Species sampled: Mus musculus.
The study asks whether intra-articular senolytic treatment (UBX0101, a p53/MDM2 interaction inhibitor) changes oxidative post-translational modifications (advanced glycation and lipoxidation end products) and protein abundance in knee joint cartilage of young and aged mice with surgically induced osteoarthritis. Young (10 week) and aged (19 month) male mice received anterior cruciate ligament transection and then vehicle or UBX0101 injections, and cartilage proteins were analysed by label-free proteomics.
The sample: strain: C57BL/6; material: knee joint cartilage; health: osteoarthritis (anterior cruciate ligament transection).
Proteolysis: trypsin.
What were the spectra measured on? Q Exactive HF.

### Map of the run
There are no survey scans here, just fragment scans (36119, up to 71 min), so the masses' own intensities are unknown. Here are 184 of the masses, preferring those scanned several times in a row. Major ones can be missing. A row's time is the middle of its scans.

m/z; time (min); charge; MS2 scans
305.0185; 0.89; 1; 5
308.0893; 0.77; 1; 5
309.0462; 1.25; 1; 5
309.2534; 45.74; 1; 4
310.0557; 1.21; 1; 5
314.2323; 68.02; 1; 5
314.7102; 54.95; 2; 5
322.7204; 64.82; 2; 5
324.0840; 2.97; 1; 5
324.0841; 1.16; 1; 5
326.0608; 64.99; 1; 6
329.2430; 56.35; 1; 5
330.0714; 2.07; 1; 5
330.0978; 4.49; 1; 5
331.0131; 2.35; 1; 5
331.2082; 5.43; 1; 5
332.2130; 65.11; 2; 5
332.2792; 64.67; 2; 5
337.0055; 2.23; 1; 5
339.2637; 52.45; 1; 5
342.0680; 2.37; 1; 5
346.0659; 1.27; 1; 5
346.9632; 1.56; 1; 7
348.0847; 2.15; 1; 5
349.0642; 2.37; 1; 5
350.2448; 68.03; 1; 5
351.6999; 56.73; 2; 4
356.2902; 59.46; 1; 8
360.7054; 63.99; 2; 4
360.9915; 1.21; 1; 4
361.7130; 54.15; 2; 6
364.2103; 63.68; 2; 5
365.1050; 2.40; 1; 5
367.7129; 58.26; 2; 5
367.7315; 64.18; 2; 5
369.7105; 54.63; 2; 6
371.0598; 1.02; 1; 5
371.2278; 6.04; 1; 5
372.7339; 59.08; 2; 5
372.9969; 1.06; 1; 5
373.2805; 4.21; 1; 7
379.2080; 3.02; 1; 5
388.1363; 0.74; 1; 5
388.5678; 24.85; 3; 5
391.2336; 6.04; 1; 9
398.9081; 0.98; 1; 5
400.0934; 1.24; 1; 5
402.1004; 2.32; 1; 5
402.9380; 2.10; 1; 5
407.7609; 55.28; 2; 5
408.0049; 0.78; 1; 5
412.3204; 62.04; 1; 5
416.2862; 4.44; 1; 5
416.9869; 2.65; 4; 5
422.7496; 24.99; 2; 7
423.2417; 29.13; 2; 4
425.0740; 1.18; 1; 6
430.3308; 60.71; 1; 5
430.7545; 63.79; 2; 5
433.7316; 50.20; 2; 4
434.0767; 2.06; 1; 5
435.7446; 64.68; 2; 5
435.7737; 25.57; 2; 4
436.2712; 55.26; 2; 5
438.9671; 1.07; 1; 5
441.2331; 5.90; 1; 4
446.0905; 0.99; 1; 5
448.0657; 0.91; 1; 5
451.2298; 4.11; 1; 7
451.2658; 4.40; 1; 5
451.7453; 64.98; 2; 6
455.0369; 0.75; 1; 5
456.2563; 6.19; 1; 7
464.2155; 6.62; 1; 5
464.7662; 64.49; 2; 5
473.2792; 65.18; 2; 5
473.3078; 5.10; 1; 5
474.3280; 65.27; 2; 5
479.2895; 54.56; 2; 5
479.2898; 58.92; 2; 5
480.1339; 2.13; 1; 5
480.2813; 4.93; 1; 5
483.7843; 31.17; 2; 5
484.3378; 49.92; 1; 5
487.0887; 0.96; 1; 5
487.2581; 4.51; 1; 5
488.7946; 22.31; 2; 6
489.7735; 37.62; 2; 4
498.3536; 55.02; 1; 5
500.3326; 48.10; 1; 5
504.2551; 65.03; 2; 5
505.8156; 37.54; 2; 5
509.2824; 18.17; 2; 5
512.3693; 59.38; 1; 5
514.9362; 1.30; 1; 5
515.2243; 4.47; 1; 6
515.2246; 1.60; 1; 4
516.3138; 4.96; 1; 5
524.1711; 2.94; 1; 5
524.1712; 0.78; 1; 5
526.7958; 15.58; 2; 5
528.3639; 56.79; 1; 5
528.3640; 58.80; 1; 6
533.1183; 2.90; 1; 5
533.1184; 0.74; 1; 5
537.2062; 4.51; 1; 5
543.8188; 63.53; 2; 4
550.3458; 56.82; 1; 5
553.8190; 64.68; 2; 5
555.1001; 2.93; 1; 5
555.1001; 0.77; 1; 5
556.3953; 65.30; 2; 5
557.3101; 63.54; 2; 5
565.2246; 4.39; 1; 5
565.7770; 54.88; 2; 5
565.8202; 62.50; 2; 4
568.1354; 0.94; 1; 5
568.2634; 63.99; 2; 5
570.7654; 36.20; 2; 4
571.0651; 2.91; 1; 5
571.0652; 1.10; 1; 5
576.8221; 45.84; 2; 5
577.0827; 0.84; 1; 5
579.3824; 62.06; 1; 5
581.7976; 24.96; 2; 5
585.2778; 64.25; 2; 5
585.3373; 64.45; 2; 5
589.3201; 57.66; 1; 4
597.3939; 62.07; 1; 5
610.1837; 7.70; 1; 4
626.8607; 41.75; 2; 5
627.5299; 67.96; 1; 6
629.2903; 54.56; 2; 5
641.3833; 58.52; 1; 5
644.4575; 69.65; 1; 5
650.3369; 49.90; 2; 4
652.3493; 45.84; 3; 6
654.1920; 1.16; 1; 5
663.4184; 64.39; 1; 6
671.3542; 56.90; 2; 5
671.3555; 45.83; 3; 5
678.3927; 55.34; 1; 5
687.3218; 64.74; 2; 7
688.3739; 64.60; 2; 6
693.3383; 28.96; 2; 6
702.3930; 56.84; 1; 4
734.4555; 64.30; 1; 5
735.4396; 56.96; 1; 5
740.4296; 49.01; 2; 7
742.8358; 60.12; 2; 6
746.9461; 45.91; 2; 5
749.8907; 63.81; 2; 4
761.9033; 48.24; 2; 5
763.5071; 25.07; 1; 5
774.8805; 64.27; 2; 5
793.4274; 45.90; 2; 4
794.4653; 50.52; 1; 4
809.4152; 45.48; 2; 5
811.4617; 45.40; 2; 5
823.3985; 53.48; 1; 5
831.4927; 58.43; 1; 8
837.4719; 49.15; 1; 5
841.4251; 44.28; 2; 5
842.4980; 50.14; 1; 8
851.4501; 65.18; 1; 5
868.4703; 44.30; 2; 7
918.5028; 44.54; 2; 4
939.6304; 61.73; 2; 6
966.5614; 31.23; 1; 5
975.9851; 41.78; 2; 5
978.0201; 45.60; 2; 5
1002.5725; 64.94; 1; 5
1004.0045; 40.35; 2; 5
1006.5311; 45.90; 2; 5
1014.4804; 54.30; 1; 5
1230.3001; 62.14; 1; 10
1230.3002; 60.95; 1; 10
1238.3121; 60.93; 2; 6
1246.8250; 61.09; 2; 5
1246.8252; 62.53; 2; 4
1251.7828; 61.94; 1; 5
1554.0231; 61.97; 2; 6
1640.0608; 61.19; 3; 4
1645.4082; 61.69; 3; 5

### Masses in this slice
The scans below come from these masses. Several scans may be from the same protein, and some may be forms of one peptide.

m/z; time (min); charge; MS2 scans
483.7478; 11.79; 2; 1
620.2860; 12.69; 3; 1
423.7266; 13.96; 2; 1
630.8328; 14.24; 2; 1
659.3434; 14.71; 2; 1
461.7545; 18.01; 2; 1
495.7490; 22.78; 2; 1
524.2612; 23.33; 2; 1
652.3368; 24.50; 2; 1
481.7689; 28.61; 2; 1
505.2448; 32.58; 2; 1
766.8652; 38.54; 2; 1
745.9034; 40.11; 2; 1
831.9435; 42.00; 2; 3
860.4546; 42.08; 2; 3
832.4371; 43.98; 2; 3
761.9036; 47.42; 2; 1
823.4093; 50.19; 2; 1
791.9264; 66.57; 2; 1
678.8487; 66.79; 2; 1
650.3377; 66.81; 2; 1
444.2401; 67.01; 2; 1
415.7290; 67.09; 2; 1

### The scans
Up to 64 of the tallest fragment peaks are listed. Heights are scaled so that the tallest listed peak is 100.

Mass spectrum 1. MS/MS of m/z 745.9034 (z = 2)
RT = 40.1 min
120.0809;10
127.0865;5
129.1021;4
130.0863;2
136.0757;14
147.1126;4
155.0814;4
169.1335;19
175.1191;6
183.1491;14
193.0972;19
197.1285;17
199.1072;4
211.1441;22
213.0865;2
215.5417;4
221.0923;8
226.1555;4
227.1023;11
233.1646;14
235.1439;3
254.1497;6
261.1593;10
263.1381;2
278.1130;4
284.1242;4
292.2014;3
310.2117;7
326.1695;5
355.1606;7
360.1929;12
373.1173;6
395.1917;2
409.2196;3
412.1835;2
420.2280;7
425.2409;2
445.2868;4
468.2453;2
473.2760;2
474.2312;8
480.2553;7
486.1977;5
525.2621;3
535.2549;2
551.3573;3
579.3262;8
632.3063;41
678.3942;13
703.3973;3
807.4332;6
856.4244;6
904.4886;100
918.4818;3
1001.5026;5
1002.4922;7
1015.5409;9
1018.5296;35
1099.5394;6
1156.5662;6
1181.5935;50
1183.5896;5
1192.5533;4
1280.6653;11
Peak labels: 904.4886 y8; 1181.5935 y10; 1018.5296 y9; 211.1441 b2; 169.1335 int(PV-CO); 197.1285 int(PV); 136.0757 imm Y; 183.1491 a2; 678.3942 y6; 360.1929 int(PVY); 227.1023 int(PE); 1280.6653 y11; 474.2312 int(PVYN); 579.3262 y5; 480.2553 y4; 310.2117 b3; 175.1191 y1; 807.4332 y7; 326.1695 int(PEV); 1001.5026 y9-NH3; 199.1072 int(PE-CO); 278.1130 int(YN); 292.2014 b3-H2O; 235.1439 int(VY-CO); 409.2196 y3; 473.2760 b4; 263.1381 int(VY); 425.2409 int(PEVV)
Assignment: LPVYNPEVVAAYR
Assignment confidence: 99%
From: Myosin-4 (Myh4, Q5SX39) (or a close relative)

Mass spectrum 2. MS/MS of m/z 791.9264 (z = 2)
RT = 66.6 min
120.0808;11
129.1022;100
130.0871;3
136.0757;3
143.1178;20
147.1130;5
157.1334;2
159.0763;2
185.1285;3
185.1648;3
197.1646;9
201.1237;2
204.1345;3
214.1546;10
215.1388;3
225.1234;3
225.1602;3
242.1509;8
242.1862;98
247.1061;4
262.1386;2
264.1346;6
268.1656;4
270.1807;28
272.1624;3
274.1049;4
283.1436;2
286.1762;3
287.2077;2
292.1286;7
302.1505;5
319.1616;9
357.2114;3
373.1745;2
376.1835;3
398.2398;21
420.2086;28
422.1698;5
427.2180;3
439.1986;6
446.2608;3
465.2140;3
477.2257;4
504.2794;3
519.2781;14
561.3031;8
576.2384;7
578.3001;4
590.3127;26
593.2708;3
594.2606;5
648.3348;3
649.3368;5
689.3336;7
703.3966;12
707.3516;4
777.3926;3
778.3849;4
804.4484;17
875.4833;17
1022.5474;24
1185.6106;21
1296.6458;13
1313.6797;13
Peak labels: 129.1022 a1; 242.1862 a2; 270.1807 b2; 420.2086 y4; 590.3127 y6; 1022.5474 y10; 398.2398 b3; 1185.6106 y11; 804.4484 y8; 875.4833 y9; 519.2781 y5; 1296.6458 y12-NH3; 1313.6797 y12; 703.3966 y7; 120.0808 imm F; 214.1546 int(IQ-CO); 319.1616 y3; 242.1509 int(IQ); 561.3031 b4; 292.1286 int(QY); 264.1346 int(QY-CO); 439.1986 int(QYF); 147.1130 y1; 274.1049 int(TGD); 268.1656 int(ATI-H2O); 130.0871 y1-NH3; 136.0757 imm Y; 215.1388 int(TI); 357.2114 int(ATIA); 272.1624 int(AVT); 286.1762 int(ATI); 648.3348 y12-H2O 2+; 185.1285 int(IA); 262.1386 y2; 159.0763 int(TG); 157.1334 int(IA-CO); 373.1745 int(VTGD); 201.1237 int(VT)
Assignment: [Carbamidomethyl]-VIQYFATIAVTGDK
Assignment confidence: 65%
From: Myosin-4 (Myh4, Q5SX39) (or a close relative), if the peptide is right

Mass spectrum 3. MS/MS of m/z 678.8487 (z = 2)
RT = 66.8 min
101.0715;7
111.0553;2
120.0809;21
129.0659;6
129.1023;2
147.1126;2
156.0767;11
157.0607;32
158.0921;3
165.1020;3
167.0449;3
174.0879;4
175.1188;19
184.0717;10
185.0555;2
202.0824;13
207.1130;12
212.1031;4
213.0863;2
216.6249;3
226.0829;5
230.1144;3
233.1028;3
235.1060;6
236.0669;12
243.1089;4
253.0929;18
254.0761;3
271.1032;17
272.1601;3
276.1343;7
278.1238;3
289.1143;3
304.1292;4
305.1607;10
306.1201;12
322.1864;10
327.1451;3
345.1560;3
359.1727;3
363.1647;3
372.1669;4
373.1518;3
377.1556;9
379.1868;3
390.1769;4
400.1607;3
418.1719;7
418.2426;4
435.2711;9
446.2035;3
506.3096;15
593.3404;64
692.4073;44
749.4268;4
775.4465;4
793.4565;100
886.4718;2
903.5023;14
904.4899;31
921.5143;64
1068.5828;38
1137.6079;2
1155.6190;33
Peak labels: 793.4565 y7; 593.3404 y5; 921.5143 y8; 692.4073 y6; 1068.5828 y9; 1155.6190 y10; 904.4899 y8-NH3; 120.0809 imm F; 175.1188 y1; 271.1032 b3-H2O; 506.3096 y4; 903.5023 y8-H2O; 202.0824 b2; 207.1130 int(SF-CO); 184.0717 b2-H2O; 305.1607 y2-NH3; 322.1864 y2; 435.2711 y3; 276.1343 int(FQ); 101.0715 imm Q; 418.1719 b4-H2O; 235.1060 int(SF); 212.1031 int(QT-H2O); 174.0879 a2; 418.2426 y3-NH3; 775.4465 y7-H2O; 289.1143 b3; 345.1560 int(SFQ-H2O); 272.1601 int(SAL); 363.1647 int(SFQ); 230.1144 int(QT); 158.0921 y1-NH3; 1137.6079 y10-H2O
Assignment: [Carbamidomethyl]-GSSFQTVSALFR
Assignment confidence: 70%
From: Myosin-4 (Myh4, Q5SX39) (or a close relative), if the peptide is right

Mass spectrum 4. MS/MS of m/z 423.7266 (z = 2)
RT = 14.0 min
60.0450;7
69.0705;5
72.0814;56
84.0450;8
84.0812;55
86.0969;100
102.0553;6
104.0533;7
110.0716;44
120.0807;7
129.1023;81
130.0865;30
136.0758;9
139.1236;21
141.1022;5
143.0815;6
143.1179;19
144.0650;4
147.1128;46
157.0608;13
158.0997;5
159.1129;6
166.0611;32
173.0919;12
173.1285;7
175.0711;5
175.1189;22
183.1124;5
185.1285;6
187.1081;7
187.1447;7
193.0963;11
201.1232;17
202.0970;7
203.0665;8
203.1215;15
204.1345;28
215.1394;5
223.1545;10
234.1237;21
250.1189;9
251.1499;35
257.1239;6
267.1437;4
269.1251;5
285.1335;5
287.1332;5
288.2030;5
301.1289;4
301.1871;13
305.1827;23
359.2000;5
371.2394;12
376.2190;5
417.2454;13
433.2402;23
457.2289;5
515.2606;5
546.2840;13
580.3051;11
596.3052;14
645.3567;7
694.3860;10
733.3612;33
Peak labels: 86.0969 imm L/I; 129.1023 y1-H2O; 84.0812 imm K-NH3; 147.1128 y1; 110.0716 imm H; 733.3612 y7; 130.0865 y1-NH3; 204.1345 y2; 433.2402 y5; 305.1827 y3; 580.3051 y6; 120.0807 imm F; 187.1081 y2-NH3; 287.1332 int(GATG); 376.2190 y4; 267.1437 b2
Assignment: IH[Oxidation]FGATGK
Assignment confidence: 30%
From: Myosin-4 (Myh4, Q5SX39) (or a close relative), if the peptide is right

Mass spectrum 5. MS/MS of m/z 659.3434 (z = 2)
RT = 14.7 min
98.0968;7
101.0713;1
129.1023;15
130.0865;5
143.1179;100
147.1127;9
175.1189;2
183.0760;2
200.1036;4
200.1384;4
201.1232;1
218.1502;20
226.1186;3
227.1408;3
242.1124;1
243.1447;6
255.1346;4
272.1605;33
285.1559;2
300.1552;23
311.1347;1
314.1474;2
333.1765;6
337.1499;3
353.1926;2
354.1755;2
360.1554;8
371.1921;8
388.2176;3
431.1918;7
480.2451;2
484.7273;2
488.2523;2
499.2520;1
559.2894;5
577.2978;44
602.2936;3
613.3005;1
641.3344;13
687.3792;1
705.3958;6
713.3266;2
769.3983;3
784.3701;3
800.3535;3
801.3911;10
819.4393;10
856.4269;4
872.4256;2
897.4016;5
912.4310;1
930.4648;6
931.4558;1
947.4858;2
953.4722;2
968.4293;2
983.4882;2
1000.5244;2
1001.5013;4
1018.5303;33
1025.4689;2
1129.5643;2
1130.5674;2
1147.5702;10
Peak labels: 143.1179 a1; 577.2978 y5; 1018.5303 y9; 272.1605 a2; 300.1552 b2; 218.1502 y2; 129.1023 y1-H2O; 1147.5702 y10; 819.4393 y7; 147.1127 y1; 371.1921 b3; 360.1554 int(PFD); 431.1918 int(PFDA); 705.3958 y6; 930.4648 y8-NH3; 333.1765 y3; 243.1447 int(NK); 130.0865 y1-NH3; 559.2894 y5-H2O; 1001.5013 y9-NH3; 200.1384 y2-H2O; 200.1036 int(AQ); 480.2451 y4; 314.1474 int(AQN); 488.2523 int(KPFD); 947.4858 y8; 1000.5244 y9-H2O; 1130.5674 y10-H2O iso1; 1129.5643 y10-H2O; 201.1232 y2-NH3; 101.0713 imm Q; 687.3792 y6-H2O; 499.2520 b4
Assignment: [Carbamidomethyl]-IEAQNKPFDAK
Assignment confidence: 90%
From: Myosin-4 (Myh4, Q5SX39) (or a close relative)

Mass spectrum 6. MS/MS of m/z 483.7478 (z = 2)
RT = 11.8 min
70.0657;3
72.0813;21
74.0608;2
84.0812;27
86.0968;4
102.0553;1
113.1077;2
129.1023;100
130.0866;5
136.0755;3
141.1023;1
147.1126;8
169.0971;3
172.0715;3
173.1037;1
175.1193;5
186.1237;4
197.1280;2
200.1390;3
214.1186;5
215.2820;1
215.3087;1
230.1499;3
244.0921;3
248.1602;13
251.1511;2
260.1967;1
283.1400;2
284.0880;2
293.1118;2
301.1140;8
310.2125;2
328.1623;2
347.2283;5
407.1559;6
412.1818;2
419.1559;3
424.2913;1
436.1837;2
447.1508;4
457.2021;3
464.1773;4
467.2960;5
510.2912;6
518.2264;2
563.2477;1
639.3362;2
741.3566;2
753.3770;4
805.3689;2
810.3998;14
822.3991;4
Peak labels: 129.1023 a1; 84.0812 imm K-NH3; 72.0813 imm V; 810.3998 y7; 248.1602 y2; 301.1140 int(GNE); 147.1126 y1; 510.2912 y4; 407.1559 int(NEY); 347.2283 y3; 214.1186 b2; 130.0866 y1-NH3; 753.3770 y6; 464.1773 int(GNEY); 186.1237 a2; 457.2021 b4; 244.0921 int(NE); 136.0755 imm Y; 172.0715 int(GN); 230.1499 y2-H2O; 293.1118 int(EY); 328.1623 b3; 639.3362 y5; 74.0608 imm T; 102.0553 imm E
Assignment: [Carbamidomethyl]-VGNEYVTK
Assignment confidence: 90%
From: Myosin-4 (Myh4, Q5SX39) (or a close relative)

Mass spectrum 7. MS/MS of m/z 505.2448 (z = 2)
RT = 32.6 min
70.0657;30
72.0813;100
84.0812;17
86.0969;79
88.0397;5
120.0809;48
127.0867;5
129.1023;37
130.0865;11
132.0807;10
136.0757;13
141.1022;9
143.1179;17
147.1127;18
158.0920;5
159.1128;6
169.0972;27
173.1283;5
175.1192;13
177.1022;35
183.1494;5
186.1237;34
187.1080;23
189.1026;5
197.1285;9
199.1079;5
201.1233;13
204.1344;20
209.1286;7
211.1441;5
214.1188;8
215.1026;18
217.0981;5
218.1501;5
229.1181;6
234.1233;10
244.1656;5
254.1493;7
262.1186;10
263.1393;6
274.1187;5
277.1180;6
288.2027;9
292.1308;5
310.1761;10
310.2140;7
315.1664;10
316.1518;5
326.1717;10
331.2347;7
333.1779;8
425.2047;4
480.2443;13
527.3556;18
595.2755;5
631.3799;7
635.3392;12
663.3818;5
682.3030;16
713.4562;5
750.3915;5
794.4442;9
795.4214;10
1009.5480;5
Peak labels: 72.0813 imm V; 86.0969 imm L/I; 120.0809 imm F; 129.1023 y1-H2O; 186.1237 y2-H2O; 187.1080 a2; 204.1344 y2; 147.1127 y1; 215.1026 b2; 84.0812 imm K-NH3; 682.3030 y6; 480.2443 y4; 201.1233 int(LS); 130.0865 y1-NH3; 310.1761 b3-H2O; 315.1664 y3-H2O; 333.1779 y3; 277.1180 int(FE); 229.1181 int(DL); 595.2755 y5; 88.0397 imm D; 173.1283 int(LS-CO); 316.1518 y3-NH3
Assignment: VDLSDFEGK
Assignment confidence: 99%
From: Ficolin-2 (Fcn2, O70497)

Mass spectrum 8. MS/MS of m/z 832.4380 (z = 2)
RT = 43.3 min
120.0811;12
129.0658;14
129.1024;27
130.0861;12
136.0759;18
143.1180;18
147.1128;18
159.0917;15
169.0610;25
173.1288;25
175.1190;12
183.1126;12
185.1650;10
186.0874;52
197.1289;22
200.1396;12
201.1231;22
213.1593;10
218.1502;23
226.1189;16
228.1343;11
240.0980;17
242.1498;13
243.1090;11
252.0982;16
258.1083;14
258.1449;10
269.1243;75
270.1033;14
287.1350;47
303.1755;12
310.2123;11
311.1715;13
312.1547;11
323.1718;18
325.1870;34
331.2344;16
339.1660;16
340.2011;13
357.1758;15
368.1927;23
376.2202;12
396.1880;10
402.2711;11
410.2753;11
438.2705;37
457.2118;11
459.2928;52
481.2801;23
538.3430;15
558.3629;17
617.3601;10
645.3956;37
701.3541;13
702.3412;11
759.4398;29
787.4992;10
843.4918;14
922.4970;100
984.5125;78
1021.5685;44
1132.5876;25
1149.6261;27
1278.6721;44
Peak labels: 922.4970 y9; 269.1243 b3-H2O; 186.0874 b2; 459.2928 y5; 287.1350 b3; 1021.5685 y10; 1278.6721 y12; 645.3956 y7; 759.4398 y8; 129.1024 y1-H2O; 1149.6261 y11; 169.0610 b2-NH3; 218.1502 y2; 368.1927 b4-H2O; 201.1231 y2-NH3; 136.0759 imm Y; 147.1128 y1; 558.3629 y6; 331.2344 y3; 357.1758 int(VQ[Deamidated]Q); 129.0658 int(GA); 258.1083 int(Q[Deamidated]Q); 242.1498 int(GAL); 130.0861 y1-NH3; 200.1396 y2-H2O; 228.1343 int(QV); 402.2711 y4
Assignment: GQTVQ[Deamidated]QVYNSVGALAK
Assignment confidence: 98%
From: Myosin-4 (Myh4, Q5SX39) (or a close relative)

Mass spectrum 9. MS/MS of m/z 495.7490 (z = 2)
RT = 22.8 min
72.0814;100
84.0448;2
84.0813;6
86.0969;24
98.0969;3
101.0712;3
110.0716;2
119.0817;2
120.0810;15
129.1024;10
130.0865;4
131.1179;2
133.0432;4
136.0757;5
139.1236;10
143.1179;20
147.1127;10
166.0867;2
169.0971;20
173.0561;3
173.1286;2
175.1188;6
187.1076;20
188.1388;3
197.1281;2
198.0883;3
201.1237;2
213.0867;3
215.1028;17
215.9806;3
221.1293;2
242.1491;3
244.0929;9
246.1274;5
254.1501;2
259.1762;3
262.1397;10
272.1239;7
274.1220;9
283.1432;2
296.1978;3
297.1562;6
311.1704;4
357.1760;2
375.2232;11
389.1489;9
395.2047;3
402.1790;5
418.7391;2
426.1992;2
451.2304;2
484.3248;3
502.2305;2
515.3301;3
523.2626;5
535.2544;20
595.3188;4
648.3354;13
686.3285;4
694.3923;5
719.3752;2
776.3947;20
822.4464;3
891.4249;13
Peak labels: 72.0814 imm V; 86.0969 imm L/I; 535.2544 y4; 187.1076 a2; 776.3947 y7; 215.1028 b2; 891.4249 y8; 648.3354 y5; 375.2232 y3; 147.1127 y1; 129.1024 y1-H2O; 262.1397 y2; 389.1489 int(C[Carbamidomethyl]LD); 274.1220 int(LC[Carbamidomethyl]); 244.0929 int(DGA); 272.1239 b3; 84.0813 imm K-NH3; 246.1274 int(LC[Carbamidomethyl]-CO); 402.1790 int(GALC[Carbamidomethyl]); 130.0865 y1-NH3; 133.0432 imm C(cam); 242.1491 int(GAL); 173.0561 int(DG); 357.1760 int(DGAL); 719.3752 y6; 502.2305 int(LC[Carbamidomethyl]LD)
Assignment: VDGALC[Carbamidomethyl]LDK
Assignment confidence: 99%
From: Hemopexin (Hpx, Q91X72)

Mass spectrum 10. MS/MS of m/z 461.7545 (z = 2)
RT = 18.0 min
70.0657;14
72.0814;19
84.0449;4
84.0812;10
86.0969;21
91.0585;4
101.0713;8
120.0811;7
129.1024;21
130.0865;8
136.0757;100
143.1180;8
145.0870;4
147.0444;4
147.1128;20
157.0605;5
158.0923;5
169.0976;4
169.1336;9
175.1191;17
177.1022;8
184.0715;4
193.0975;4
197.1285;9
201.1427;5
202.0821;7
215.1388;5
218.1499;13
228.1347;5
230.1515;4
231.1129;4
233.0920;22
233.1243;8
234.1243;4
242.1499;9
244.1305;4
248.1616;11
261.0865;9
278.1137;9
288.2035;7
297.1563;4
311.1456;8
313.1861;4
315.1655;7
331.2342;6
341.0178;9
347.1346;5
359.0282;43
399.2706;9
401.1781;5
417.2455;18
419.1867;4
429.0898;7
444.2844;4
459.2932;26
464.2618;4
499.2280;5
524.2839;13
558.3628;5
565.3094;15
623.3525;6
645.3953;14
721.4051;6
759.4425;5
Against scan 8, this peptide measures about 741.37 Da lighter. Shared peaks include that scan's y1, y2, y3, y5, y6, y7 and y8.
Peak labels: 136.0757 imm Y; 459.2932 y5; 86.0969 imm L/I; 129.1024 y1-H2O; 147.1128 y1; 72.0814 imm V; 645.3953 y7; 218.1499 y2; 84.0812 imm K-NH3; 261.0865 b2-NH3; 278.1137 b2; 242.1499 int(GAL); 130.0865 y1-NH3; 315.1655 int(SVGA); 331.2342 y3; 347.1346 b3-H2O; 759.4425 y8; 228.1347 int(VGA); 558.3628 y6; 313.1861 int(GALA); 230.1515 y5 2+; 244.1305 int(SVG)
Assignment: YNSVGALAK
Assignment confidence: 99%
From: Myosin-4 (Myh4, Q5SX39) (or a close relative)

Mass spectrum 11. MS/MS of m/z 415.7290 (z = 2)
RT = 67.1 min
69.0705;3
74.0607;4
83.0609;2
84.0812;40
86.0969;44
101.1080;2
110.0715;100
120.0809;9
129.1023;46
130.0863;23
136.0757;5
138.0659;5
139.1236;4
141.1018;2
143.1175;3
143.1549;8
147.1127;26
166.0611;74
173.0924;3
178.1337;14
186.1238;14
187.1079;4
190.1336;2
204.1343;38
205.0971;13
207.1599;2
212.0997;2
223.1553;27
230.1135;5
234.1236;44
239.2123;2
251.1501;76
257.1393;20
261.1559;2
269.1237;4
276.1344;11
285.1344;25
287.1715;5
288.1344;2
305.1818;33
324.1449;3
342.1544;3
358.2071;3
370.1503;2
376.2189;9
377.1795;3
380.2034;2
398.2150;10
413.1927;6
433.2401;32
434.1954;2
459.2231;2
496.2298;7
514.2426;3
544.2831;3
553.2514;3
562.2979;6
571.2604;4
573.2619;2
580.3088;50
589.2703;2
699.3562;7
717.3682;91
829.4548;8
Peak labels: 110.0715 imm H; 717.3682 y7; 251.1501 b2; 580.3088 y6; 129.1023 y1-H2O; 86.0969 imm L/I; 84.0812 imm K-NH3; 204.1343 y2; 305.1818 y3; 433.2401 y5; 223.1553 a2; 147.1127 y1; 285.1344 int(HF); 130.0863 y1-NH3; 257.1393 int(HF-CO); 186.1238 y2-H2O; 205.0971 int(FG); 276.1344 int(FGA); 398.2150 b3; 120.0809 imm F; 376.2189 y4; 699.3562 y7-H2O; 562.2979 y6-H2O; 413.1927 int(HFGA); 230.1135 int(GAT); 287.1715 y3-H2O; 187.1079 y2-NH3; 74.0607 imm T; 377.1795 int(FGAT); 342.1544 int(HFG); 358.2071 y4-H2O; 173.0924 int(AT); 101.1080 imm K
Assignment: IHFGATGK
Assignment confidence: 99%
From: Myosin-4 (Myh4, Q5SX39) (or a close relative)

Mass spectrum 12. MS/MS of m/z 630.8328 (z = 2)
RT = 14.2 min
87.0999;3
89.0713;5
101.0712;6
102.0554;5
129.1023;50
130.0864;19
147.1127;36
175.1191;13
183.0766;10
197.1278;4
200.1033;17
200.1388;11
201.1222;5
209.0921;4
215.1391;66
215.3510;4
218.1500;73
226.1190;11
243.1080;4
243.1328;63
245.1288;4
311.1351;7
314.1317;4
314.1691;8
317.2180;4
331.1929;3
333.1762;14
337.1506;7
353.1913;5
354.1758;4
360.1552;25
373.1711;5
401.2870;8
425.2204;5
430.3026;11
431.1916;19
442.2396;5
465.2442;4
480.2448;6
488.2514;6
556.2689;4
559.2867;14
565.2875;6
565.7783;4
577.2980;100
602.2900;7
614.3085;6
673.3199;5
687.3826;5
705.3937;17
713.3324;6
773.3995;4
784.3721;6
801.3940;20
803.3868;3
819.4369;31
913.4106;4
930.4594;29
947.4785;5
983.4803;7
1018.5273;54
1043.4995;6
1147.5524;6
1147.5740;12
Relative to scan 5, the neutral mass is about 57.02 Da lighter. The peaks in common include scan 5's y3, y4, y5, y6, y7, y8, y9 and y10. Moved by the same mass: that scan's b2 to 243.1328, b3 to 314.1691.
Peak labels: 577.2980 y5; 218.1500 y2; 215.1391 a2; 243.1328 b2; 1018.5273 y9; 129.1023 y1-H2O; 147.1127 y1; 819.4369 y7; 930.4594 y8-NH3; 360.1552 int(PFD); 130.0864 y1-NH3; 431.1916 int(PFDA); 705.3937 y6; 200.1033 int(AQ); 559.2867 y5-H2O; 333.1762 y3; 1147.5740 y10; 200.1388 y2-H2O; 314.1691 b3; 101.0712 imm Q; 480.2448 y4; 565.2875 y10-H2O 2+; 488.2514 int(KPFD); 1043.4995 b9; 201.1222 y2-NH3; 947.4785 y8; 102.0554 imm E; 442.2396 int(AQNK); 687.3826 y6-H2O; 556.2689 b5; 465.2442 y8-H2O 2+; 565.7783 y10-NH3 2+; 245.1288 int(PF); 243.1080 int(QN)
Assignment: IEAQNKPFDAK
Assignment confidence: 99%
From: Myosin-4 (Myh4, Q5SX39) (or a close relative)

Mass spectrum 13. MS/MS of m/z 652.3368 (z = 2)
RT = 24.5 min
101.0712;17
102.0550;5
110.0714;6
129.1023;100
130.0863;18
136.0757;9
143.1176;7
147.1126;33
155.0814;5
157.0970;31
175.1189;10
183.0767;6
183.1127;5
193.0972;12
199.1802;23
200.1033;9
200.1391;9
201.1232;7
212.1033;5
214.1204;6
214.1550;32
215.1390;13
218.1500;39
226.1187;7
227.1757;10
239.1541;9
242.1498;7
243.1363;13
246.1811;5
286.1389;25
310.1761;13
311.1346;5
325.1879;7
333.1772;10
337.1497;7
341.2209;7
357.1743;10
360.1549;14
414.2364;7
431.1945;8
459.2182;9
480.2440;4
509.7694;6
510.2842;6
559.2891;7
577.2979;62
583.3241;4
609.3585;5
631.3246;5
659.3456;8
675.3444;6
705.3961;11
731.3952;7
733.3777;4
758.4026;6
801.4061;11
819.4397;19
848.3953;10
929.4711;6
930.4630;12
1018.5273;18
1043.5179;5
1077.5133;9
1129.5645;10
Compared with scan 5, this peptide measures about 14.01 Da lighter. Recurring here: scan 5's y1, y2, y3, y4, y5, y6, y7 and y9. Shifted by that mass: that scan's b2 to 286.1389, b3 to 357.1743.
Peak labels: 129.1023 a1; 577.2979 y5; 218.1500 y2; 147.1126 y1; 157.0970 b1; 286.1389 b2; 819.4397 y7; 130.0863 y1-NH3; 1018.5273 y9; 101.0712 imm Q; 360.1549 int(PFD); 930.4630 y8-NH3; 705.3961 y6; 357.1743 b3; 1129.5645 y10-H2O; 333.1772 y3; 200.1033 int(AQ); 200.1391 y2-H2O; 431.1945 int(PFDA); 201.1232 y2-NH3; 559.2891 y5-H2O; 509.7694 y9 2+; 102.0550 imm E; 480.2440 y4
Assignment: [Carbamyl]-IEAQNKPFDAK
Assignment confidence: 90%
From: Myosin-4 (Myh4, Q5SX39) (or a close relative)

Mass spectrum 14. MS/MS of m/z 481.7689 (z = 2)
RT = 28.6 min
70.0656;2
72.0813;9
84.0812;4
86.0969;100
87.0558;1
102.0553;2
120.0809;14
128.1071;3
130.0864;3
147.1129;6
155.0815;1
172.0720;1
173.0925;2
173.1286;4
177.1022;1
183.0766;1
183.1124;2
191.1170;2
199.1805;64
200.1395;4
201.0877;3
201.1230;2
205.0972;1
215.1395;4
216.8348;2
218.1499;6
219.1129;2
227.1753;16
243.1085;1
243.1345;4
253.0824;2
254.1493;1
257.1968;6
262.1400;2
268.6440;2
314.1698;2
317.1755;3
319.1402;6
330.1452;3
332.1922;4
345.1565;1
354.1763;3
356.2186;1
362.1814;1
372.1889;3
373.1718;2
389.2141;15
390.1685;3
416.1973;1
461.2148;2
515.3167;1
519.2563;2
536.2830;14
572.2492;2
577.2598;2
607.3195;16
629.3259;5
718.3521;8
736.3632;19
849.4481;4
Peak labels: 86.0969 imm L/I; 199.1805 a2; 736.3632 y7; 607.3195 y6; 227.1753 b2; 389.2141 y4; 536.2830 y5; 120.0809 imm F; 718.3521 y7-H2O; 319.1402 int(FGN); 218.1499 y2; 147.1129 y1; 243.1345 int(LE); 332.1922 y3; 84.0812 imm K-NH3; 215.1395 int(LE-CO); 200.1395 y2-H2O; 849.4481 y8; 372.1889 y4-NH3; 130.0864 y1-NH3; 201.0877 int(EA); 201.1230 y2-NH3; 519.2563 y5-NH3; 191.1170 int(AF-CO); 173.0925 int(EA-CO); 268.6440 y5 2+; 102.0553 imm E; 314.1698 int(LEA); 219.1129 int(AF); 172.0720 int(GN); 183.0766 int(EA-H2O); 243.1085 int(GNA); 177.1022 int(FG-CO); 356.2186 b3; 87.0558 imm N; 205.0972 int(FG)
Assignment: ILEAFGNAK
Assignment confidence: 50%
Lower-ranked matches: LLEAFGNAK 50%
The I/L forms fit the peaks equally well.
From: Myosin-4 (Myh4, Q5SX39) (or a close relative)

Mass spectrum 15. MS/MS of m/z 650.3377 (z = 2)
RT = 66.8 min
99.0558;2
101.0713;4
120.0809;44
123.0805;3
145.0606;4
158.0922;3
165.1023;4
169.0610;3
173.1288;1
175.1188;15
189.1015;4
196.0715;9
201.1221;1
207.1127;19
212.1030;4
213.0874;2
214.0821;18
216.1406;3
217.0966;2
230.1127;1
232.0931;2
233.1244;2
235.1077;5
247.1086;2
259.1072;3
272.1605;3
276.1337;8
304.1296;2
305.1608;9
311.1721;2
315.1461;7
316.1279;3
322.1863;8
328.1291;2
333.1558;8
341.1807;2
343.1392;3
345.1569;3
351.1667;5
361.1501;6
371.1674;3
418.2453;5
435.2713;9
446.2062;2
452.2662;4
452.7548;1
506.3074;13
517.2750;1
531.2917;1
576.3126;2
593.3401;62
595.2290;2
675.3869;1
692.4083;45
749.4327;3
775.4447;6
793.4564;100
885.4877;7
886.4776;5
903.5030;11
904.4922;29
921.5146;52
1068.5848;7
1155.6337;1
Peak labels: 793.4564 y7; 593.3401 y5; 921.5146 y8; 692.4083 y6; 120.0809 imm F; 904.4922 y8-NH3; 207.1127 int(SF-CO); 214.0821 b3-H2O; 175.1188 y1; 506.3074 y4; 903.5030 y8-H2O; 435.2713 y3; 305.1608 y2-NH3; 322.1863 y2; 276.1337 int(FQ); 1068.5848 y9; 775.4447 y7-H2O; 361.1501 b4-H2O; 235.1077 int(SF); 418.2453 y3-NH3; 212.1030 int(QT-H2O); 145.0606 b2; 101.0713 imm Q; 158.0922 y1-NH3; 272.1605 int(SAL); 576.3126 y5-NH3; 232.0931 b3; 217.0966 int(SF-H2O); 173.1288 int(TV-CO); 201.1221 int(TV); 675.3869 y6-NH3; 230.1127 int(QT)
Assignment: GSSFQTVSALFR
Assignment confidence: 99%
From: Myosin-4 (Myh4, Q5SX39) (or a close relative)

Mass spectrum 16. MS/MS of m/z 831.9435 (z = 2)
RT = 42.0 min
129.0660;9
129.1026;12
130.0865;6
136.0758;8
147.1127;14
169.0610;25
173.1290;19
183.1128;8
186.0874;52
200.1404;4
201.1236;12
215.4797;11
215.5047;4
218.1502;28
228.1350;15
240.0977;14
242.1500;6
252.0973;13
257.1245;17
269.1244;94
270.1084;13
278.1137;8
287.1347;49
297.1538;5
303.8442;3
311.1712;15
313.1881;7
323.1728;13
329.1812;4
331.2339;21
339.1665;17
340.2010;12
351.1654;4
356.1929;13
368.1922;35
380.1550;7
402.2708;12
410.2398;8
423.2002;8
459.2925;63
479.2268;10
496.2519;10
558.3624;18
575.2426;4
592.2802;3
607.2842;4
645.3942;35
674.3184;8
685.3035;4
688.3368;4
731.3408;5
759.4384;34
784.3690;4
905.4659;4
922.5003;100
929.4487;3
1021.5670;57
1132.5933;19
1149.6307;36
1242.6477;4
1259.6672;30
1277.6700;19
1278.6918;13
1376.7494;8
Compared with scan 8, this peptide measures about 0.99 Da lighter. Shared peaks include that scan's y4, y5, y6, y7, y8, y9, y10 and y11.
Peak labels: 922.5003 y9; 269.1244 b3-H2O; 459.2925 y5; 1021.5670 y10; 186.0874 b2; 287.1347 b3; 1149.6307 y11; 645.3942 y7; 368.1922 b4-H2O; 759.4384 y8; 1259.6672 y12-H2O; 218.1502 y2; 169.0610 b2-NH3; 331.2339 y3; 1132.5933 y11-NH3; 558.3624 y6; 257.1245 int(QQ); 228.1350 int(VQ); 311.1712 int(QTV-H2O); 147.1127 y1; 270.1084 b3-NH3; 356.1929 int(VQQ); 201.1236 y2-NH3; 129.1026 y1-H2O; 402.2708 y4; 496.2519 b5-H2O; 129.0660 int(GA); 136.0758 imm Y; 1376.7494 y13; 278.1137 int(YN); 313.1881 int(GALA); 242.1500 int(GAL); 130.0865 y1-NH3; 329.1812 int(QTV); 200.1404 y2-H2O; 905.4659 y9-NH3
Assignment: GQTVQQVYNSVGALAK
Assignment confidence: 99%
From: Myosin-4 (Myh4, Q5SX39) (or a close relative)

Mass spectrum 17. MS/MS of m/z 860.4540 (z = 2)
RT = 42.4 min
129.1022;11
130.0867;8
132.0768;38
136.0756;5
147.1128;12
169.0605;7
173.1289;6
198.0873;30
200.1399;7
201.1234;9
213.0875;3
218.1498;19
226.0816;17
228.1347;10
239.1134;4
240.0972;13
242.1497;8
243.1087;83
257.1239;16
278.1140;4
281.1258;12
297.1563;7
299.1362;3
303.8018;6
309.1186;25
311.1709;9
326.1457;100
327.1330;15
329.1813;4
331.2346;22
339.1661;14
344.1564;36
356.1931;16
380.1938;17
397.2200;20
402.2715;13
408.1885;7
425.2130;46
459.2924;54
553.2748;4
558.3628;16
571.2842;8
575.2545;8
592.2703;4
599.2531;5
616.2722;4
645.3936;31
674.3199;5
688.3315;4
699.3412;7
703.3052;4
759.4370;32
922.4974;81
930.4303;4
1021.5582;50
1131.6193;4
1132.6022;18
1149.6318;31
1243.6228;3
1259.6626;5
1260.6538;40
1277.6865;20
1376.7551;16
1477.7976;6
Compared with scan 16, the neutral mass is about 57.02 Da heavier. Shared peaks include scan 16's y4, y5, y6, y7, y8, y9, y11 and y13. Moved by the same mass: that scan's b2 to 243.1087, b3 to 344.1564.
Peak labels: 326.1457 b3-H2O; 243.1087 b2; 922.4974 y9; 459.2924 y5; 425.2130 b4-H2O; 1260.6538 y12-NH3; 344.1564 b3; 759.4370 y8; 645.3936 y7; 1149.6318 y11; 331.2346 y3; 1277.6865 y12; 218.1498 y2; 1132.6022 y11-NH3; 226.0816 b2-NH3; 558.3628 y6; 1376.7551 y13; 257.1239 int(QQ); 356.1931 int(VQQ); 327.1330 b3-NH3; 402.2715 y4; 147.1128 y1; 129.1022 y1-H2O; 228.1347 int(VQ); 311.1709 int(QTV-H2O); 201.1234 y2-NH3; 242.1497 int(GAL); 571.2842 b5; 130.0867 y1-NH3; 200.1399 y2-H2O; 699.3412 b6; 1477.7976 y14; 136.0756 imm Y; 553.2748 b5-H2O; 329.1813 int(QTV); 1131.6193 y11-H2O; 278.1140 int(YN)
Assignment: [Carbamidomethyl]-GQTVQQVYNSVGALAK
Assignment confidence: 70%
From: Myosin-4 (Myh4, Q5SX39) (or a close relative), if the peptide is right

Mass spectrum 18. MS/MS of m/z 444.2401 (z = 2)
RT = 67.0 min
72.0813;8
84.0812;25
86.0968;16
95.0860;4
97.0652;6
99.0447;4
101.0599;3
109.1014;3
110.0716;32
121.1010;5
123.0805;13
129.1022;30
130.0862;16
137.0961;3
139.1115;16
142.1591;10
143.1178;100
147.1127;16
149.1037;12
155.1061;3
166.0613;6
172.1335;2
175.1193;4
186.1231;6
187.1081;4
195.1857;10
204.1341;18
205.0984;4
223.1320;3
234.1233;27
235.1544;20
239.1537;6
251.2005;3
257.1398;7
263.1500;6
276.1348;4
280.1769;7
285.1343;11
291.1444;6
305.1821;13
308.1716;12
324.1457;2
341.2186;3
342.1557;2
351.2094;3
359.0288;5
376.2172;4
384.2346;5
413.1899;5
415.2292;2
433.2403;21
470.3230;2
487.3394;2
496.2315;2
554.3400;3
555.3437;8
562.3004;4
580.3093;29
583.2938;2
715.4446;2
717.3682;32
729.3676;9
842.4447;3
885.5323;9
Compared with scan 11, this peptide measures about 57.02 Da heavier. Shared peaks include that scan's y1, y2, y3, y4, y5, y6 and y7. Shifted by that mass: that scan's b2 to 308.1716.
Peak labels: 143.1178 a1; 110.0716 imm H; 717.3682 y7; 129.1022 y1-H2O; 580.3093 y6; 84.0812 imm K-NH3; 433.2403 y5; 204.1341 y2; 147.1127 y1; 130.0862 y1-NH3; 86.0968 imm L/I; 305.1821 y3; 308.1716 b2; 285.1343 int(HF); 257.1398 int(HF-CO); 280.1769 a2; 186.1231 y2-H2O; 413.1899 int(HFGA); 187.1081 y2-NH3; 205.0984 int(FG); 562.3004 y6-H2O; 276.1348 int(FGA); 376.2172 y4; 342.1557 int(HFG); 583.2938 b5; 415.2292 y5-H2O
Assignment: [Carbamidomethyl]-IHFGATGK
Assignment confidence: 85%
From: Myosin-4 (Myh4, Q5SX39) (or a close relative)

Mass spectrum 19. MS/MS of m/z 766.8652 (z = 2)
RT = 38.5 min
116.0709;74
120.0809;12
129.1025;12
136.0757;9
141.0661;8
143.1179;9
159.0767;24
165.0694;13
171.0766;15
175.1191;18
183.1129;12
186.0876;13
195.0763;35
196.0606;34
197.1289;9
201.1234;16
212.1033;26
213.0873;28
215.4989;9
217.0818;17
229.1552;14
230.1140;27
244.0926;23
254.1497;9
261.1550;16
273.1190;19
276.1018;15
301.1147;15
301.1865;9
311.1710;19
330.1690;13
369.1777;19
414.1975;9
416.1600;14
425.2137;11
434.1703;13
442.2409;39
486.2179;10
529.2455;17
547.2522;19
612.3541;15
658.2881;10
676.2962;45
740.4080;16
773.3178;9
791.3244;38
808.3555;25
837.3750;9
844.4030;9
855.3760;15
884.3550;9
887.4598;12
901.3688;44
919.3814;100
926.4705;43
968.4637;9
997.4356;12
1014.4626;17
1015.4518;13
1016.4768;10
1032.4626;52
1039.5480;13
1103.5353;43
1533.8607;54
Peak labels: 919.3814 b8; 116.0709 y1; 1032.4626 b9; 676.2962 b6; 901.3688 b8-H2O; 791.3244 b7; 213.0873 y2-NH3; 230.1140 y2; 212.1033 y2-H2O; 159.0767 int(GT); 244.0926 int(DQ); 273.1190 int(SAN); 547.2522 b5; 1014.4626 b9-H2O; 529.2455 b5-H2O; 201.1234 int(IS); 276.1018 b2; 416.1600 b4-H2O; 1015.4518 b9-NH3; 434.1703 b4; 186.0876 int(QG); 183.1129 int(IS-H2O); 658.2881 b6-H2O; 486.2179 int(LEDQ); 968.4637 y9-H2O; 773.3178 b7-H2O; 141.0661 int(GT-H2O)
Assignment: M[Oxidation]QGTLEDQIISANP
Assignment confidence: 99%
From: Myosin-4 (Myh4, Q5SX39) (or a close relative)

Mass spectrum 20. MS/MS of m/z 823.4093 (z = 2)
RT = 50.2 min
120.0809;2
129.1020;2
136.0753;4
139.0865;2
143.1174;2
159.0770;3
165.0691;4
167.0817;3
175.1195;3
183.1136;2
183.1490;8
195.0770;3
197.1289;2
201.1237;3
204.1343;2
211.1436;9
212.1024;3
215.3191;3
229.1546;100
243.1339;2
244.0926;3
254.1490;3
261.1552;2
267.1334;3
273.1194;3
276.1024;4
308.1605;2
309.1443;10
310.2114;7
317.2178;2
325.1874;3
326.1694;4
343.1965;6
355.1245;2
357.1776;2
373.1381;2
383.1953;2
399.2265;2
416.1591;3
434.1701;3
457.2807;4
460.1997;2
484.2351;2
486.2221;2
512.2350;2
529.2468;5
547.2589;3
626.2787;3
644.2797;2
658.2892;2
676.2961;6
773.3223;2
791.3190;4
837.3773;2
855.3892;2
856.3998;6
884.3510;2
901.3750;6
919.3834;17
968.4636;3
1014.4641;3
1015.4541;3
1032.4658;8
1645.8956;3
Compared with scan 19, the neutral mass is about 113.09 Da heavier. Recurring here: scan 19's b2, b4, b5, b6, b7, b8 and b9. Shifted by that mass: scan 19's y1 to 229.1546 (y2 here), y2 to 343.1965 (y3 here).
Peak labels: 229.1546 y2; 919.3834 b8; 211.1436 y2-H2O; 1032.4658 b9; 901.3750 b8-H2O; 676.2961 b6; 343.1965 y3; 529.2468 b5-H2O; 276.1024 b2; 791.3190 b7; 326.1694 y3-NH3; 244.0926 int(DQ); 416.1591 b4-H2O; 1014.4641 b9-H2O; 201.1237 int(IS); 212.1024 b2-CH4SO; 273.1194 int(SAN); 547.2589 b5; 434.1701 b4; 325.1874 y3-H2O; 968.4636 b9-CH4SO; 159.0770 int(GT); 486.2221 int(LEDQ); 373.1381 int(EDQ); 855.3892 b8-CH4SO; 243.1339 int(LE); 183.1136 int(IS-H2O); 355.1245 int(EDQ-H2O); 658.2892 b6-H2O; 484.2351 y5-NH3; 357.1776 int(DQI)
Assignment: M[Oxidation]QGTLEDQIISANPL
Assignment confidence: 99%
From: Myosin-4 (Myh4, Q5SX39) (or a close relative)

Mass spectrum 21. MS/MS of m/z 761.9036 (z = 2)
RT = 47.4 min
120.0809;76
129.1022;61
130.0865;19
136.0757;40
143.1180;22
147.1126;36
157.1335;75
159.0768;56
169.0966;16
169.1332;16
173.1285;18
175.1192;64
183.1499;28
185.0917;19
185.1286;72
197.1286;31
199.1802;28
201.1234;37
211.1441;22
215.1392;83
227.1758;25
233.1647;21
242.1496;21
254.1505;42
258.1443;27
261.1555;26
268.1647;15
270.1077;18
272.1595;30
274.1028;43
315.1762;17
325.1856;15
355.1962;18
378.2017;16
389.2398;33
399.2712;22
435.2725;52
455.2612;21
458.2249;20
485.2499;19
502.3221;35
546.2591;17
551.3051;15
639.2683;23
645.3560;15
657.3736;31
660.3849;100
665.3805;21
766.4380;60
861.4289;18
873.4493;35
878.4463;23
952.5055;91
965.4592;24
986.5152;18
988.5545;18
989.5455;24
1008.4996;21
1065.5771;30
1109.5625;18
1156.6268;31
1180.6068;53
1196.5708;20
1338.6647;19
Peak labels: 952.5055 y7; 157.1335 a2; 185.1286 b2; 129.1022 y1-H2O; 766.4380 y6; 1180.6068 y9; 274.1028 int(SAD); 254.1505 b3-H2O; 136.0757 imm Y; 147.1126 y1; 502.3221 y4; 389.2398 y3; 1065.5771 y8; 272.1595 b3; 258.1443 y2-H2O; 665.3805 y5; 458.2249 b5; 1338.6647 y11; 130.0865 y1-NH3; 378.2017 int(TYL); 325.1856 b4-H2O
Assignment: LASADIE[Carbamidomethyl]TYLLEK
Assignment confidence: 90%
From: Myosin-4 (Myh4, Q5SX39) (or a close relative)

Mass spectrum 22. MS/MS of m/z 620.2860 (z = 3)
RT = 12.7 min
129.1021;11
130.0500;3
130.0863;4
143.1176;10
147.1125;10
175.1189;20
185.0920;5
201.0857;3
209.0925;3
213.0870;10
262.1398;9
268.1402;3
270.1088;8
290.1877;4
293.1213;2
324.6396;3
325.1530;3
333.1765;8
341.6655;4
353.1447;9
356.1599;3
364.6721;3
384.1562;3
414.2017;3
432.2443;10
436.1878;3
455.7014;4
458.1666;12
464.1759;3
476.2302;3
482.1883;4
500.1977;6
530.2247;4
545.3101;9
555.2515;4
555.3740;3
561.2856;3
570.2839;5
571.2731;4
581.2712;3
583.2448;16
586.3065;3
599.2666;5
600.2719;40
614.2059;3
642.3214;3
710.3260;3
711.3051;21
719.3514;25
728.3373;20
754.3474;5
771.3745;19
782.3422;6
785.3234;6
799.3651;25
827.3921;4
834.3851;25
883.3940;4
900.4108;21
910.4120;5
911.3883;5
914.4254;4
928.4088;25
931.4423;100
Peak labels: 931.4423 y9; 600.2719 b4; 719.3514 y7; 834.3851 y8; 799.3651 b6; 928.4088 b7; 900.4108 a7; 711.3051 b5-NH3; 728.3373 b5; 771.3745 a6; 583.2448 b4-NH3; 129.1021 y1-H2O; 213.0870 int(PD); 432.2443 y4; 147.1125 y1; 262.1398 y2; 270.1088 int(PDG); 333.1765 y3; 782.3422 b6-NH3; 500.1977 int(PDGTE); 599.2666 b10 2+; 910.4120 b7-H2O; 185.0920 int(PD-CO); 911.3883 b7-NH3; 130.0863 y1-NH3; 455.7014 b7-H2O 2+; 561.2856 y5; 710.3260 b5-H2O; 201.0857 int(AE); 364.6721 b5 2+; 356.1599 b5-NH3 2+
Assignment: [Carbamidomethyl]-QREEQAEPDGTEVADK
Assignment confidence: 50%
Lower-ranked matches: QREE[Carbamidomethyl]QAEPDGTEVADK 15%; QRE[Carbamidomethyl]EQAEPDGTEVADK 5%
Positional isomers that this scan does not fully resolve.
From: Myosin-4 (Myh4, Q5SX39) (or a close relative), if the peptide is right

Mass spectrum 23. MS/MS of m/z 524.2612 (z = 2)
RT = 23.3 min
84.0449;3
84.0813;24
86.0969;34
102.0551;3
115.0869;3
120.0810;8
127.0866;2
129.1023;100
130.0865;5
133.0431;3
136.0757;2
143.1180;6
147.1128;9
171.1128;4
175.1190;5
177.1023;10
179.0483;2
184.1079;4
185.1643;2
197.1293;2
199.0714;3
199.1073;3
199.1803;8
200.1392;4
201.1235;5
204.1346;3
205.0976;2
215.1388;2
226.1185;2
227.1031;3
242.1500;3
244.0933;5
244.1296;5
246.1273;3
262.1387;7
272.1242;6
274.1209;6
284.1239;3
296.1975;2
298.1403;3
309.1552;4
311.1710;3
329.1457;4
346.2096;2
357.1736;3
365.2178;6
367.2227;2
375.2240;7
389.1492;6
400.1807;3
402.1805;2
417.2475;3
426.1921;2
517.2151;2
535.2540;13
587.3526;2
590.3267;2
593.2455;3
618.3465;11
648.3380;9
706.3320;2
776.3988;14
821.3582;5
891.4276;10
Relative to scan 9, this peptide measures about 57.02 Da heavier. The peaks in common include scan 9's y1, y2, y3, y4, y5, y7 and y8. Moved by the same mass: that scan's b2 to 272.1242, b3 to 329.1457.
Peak labels: 129.1023 a1; 86.0969 imm L/I; 84.0813 imm K-NH3; 776.3988 y7; 535.2540 y4; 891.4276 y8; 648.3380 y5; 147.1128 y1; 262.1387 y2; 375.2240 y3; 274.1209 int(LC[Carbamidomethyl]); 272.1242 b2; 389.1492 int(C[Carbamidomethyl]LD); 244.1296 a2; 244.0933 int(DGA); 130.0865 y1-NH3; 329.1457 b3; 133.0431 imm C(cam); 400.1807 b4; 246.1273 int(LC[Carbamidomethyl]-CO); 242.1500 int(GAL); 402.1805 int(GALC[Carbamidomethyl])
Assignment: [Carbamidomethyl]-VDGALC[Carbamidomethyl]LDK
Assignment confidence: 90%
From: Hemopexin (Hpx, Q91X72)

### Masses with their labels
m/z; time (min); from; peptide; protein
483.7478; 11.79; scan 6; [Carbamidomethyl]-VGNEYVTK; Myh4 (or a close relative)
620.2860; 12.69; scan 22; [Carbamidomethyl]-QREEQAEPDGTEVADK (uncertain); Myh4 (or a close relative), if the peptide is right
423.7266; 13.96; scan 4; IH[Oxidation]FGATGK (only a guess); Myh4 (or a close relative), if the peptide is right
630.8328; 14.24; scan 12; IEAQNKPFDAK; Myh4 (or a close relative)
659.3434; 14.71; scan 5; [Carbamidomethyl]-IEAQNKPFDAK; Myh4 (or a close relative)
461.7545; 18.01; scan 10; YNSVGALAK; Myh4 (or a close relative)
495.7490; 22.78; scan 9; VDGALC[Carbamidomethyl]LDK; Hpx
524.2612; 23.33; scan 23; [Carbamidomethyl]-VDGALC[Carbamidomethyl]LDK; Hpx
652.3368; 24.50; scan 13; [Carbamyl]-IEAQNKPFDAK; Myh4 (or a close relative)
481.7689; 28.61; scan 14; ILEAFGNAK (I or L uncertain); Myh4 (or a close relative)
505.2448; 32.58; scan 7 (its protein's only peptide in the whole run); VDLSDFEGK; Fcn2 (rests on one peptide)
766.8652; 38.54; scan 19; M[Oxidation]QGTLEDQIISANP; Myh4 (or a close relative)
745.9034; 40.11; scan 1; LPVYNPEVVAAYR; Myh4 (or a close relative)
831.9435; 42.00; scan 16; GQTVQQVYNSVGALAK; Myh4 (or a close relative)
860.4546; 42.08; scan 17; [Carbamidomethyl]-GQTVQQVYNSVGALAK (uncertain); Myh4 (or a close relative), if the peptide is right
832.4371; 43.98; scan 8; GQTVQ[Deamidated]QVYNSVGALAK; Myh4 (or a close relative)
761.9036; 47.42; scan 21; LASADIE[Carbamidomethyl]TYLLEK; Myh4 (or a close relative)
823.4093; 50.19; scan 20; M[Oxidation]QGTLEDQIISANPL; Myh4 (or a close relative)
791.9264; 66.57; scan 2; [Carbamidomethyl]-VIQYFATIAVTGDK (uncertain); Myh4 (or a close relative), if the peptide is right
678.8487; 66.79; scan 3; [Carbamidomethyl]-GSSFQTVSALFR (uncertain); Myh4 (or a close relative), if the peptide is right
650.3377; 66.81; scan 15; GSSFQTVSALFR; Myh4 (or a close relative)
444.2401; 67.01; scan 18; [Carbamidomethyl]-IHFGATGK; Myh4 (or a close relative)
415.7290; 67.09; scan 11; IHFGATGK; Myh4 (or a close relative)

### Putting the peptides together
- Scans 1, 5, 6, 8, 10, 11, 12, 13, 14, 15, 16, 18, 19, 20 and 21: 11 peptides of Myosin-4 (Myh4, Q5SX39). These scans cover residues 25-35, 132-144, 215-237, 253-273, 409-432 and 645-656 of its 1939 residues. Each could also come from a close relative. Scans 2, 3, 4, 17 and 22 may belong here too.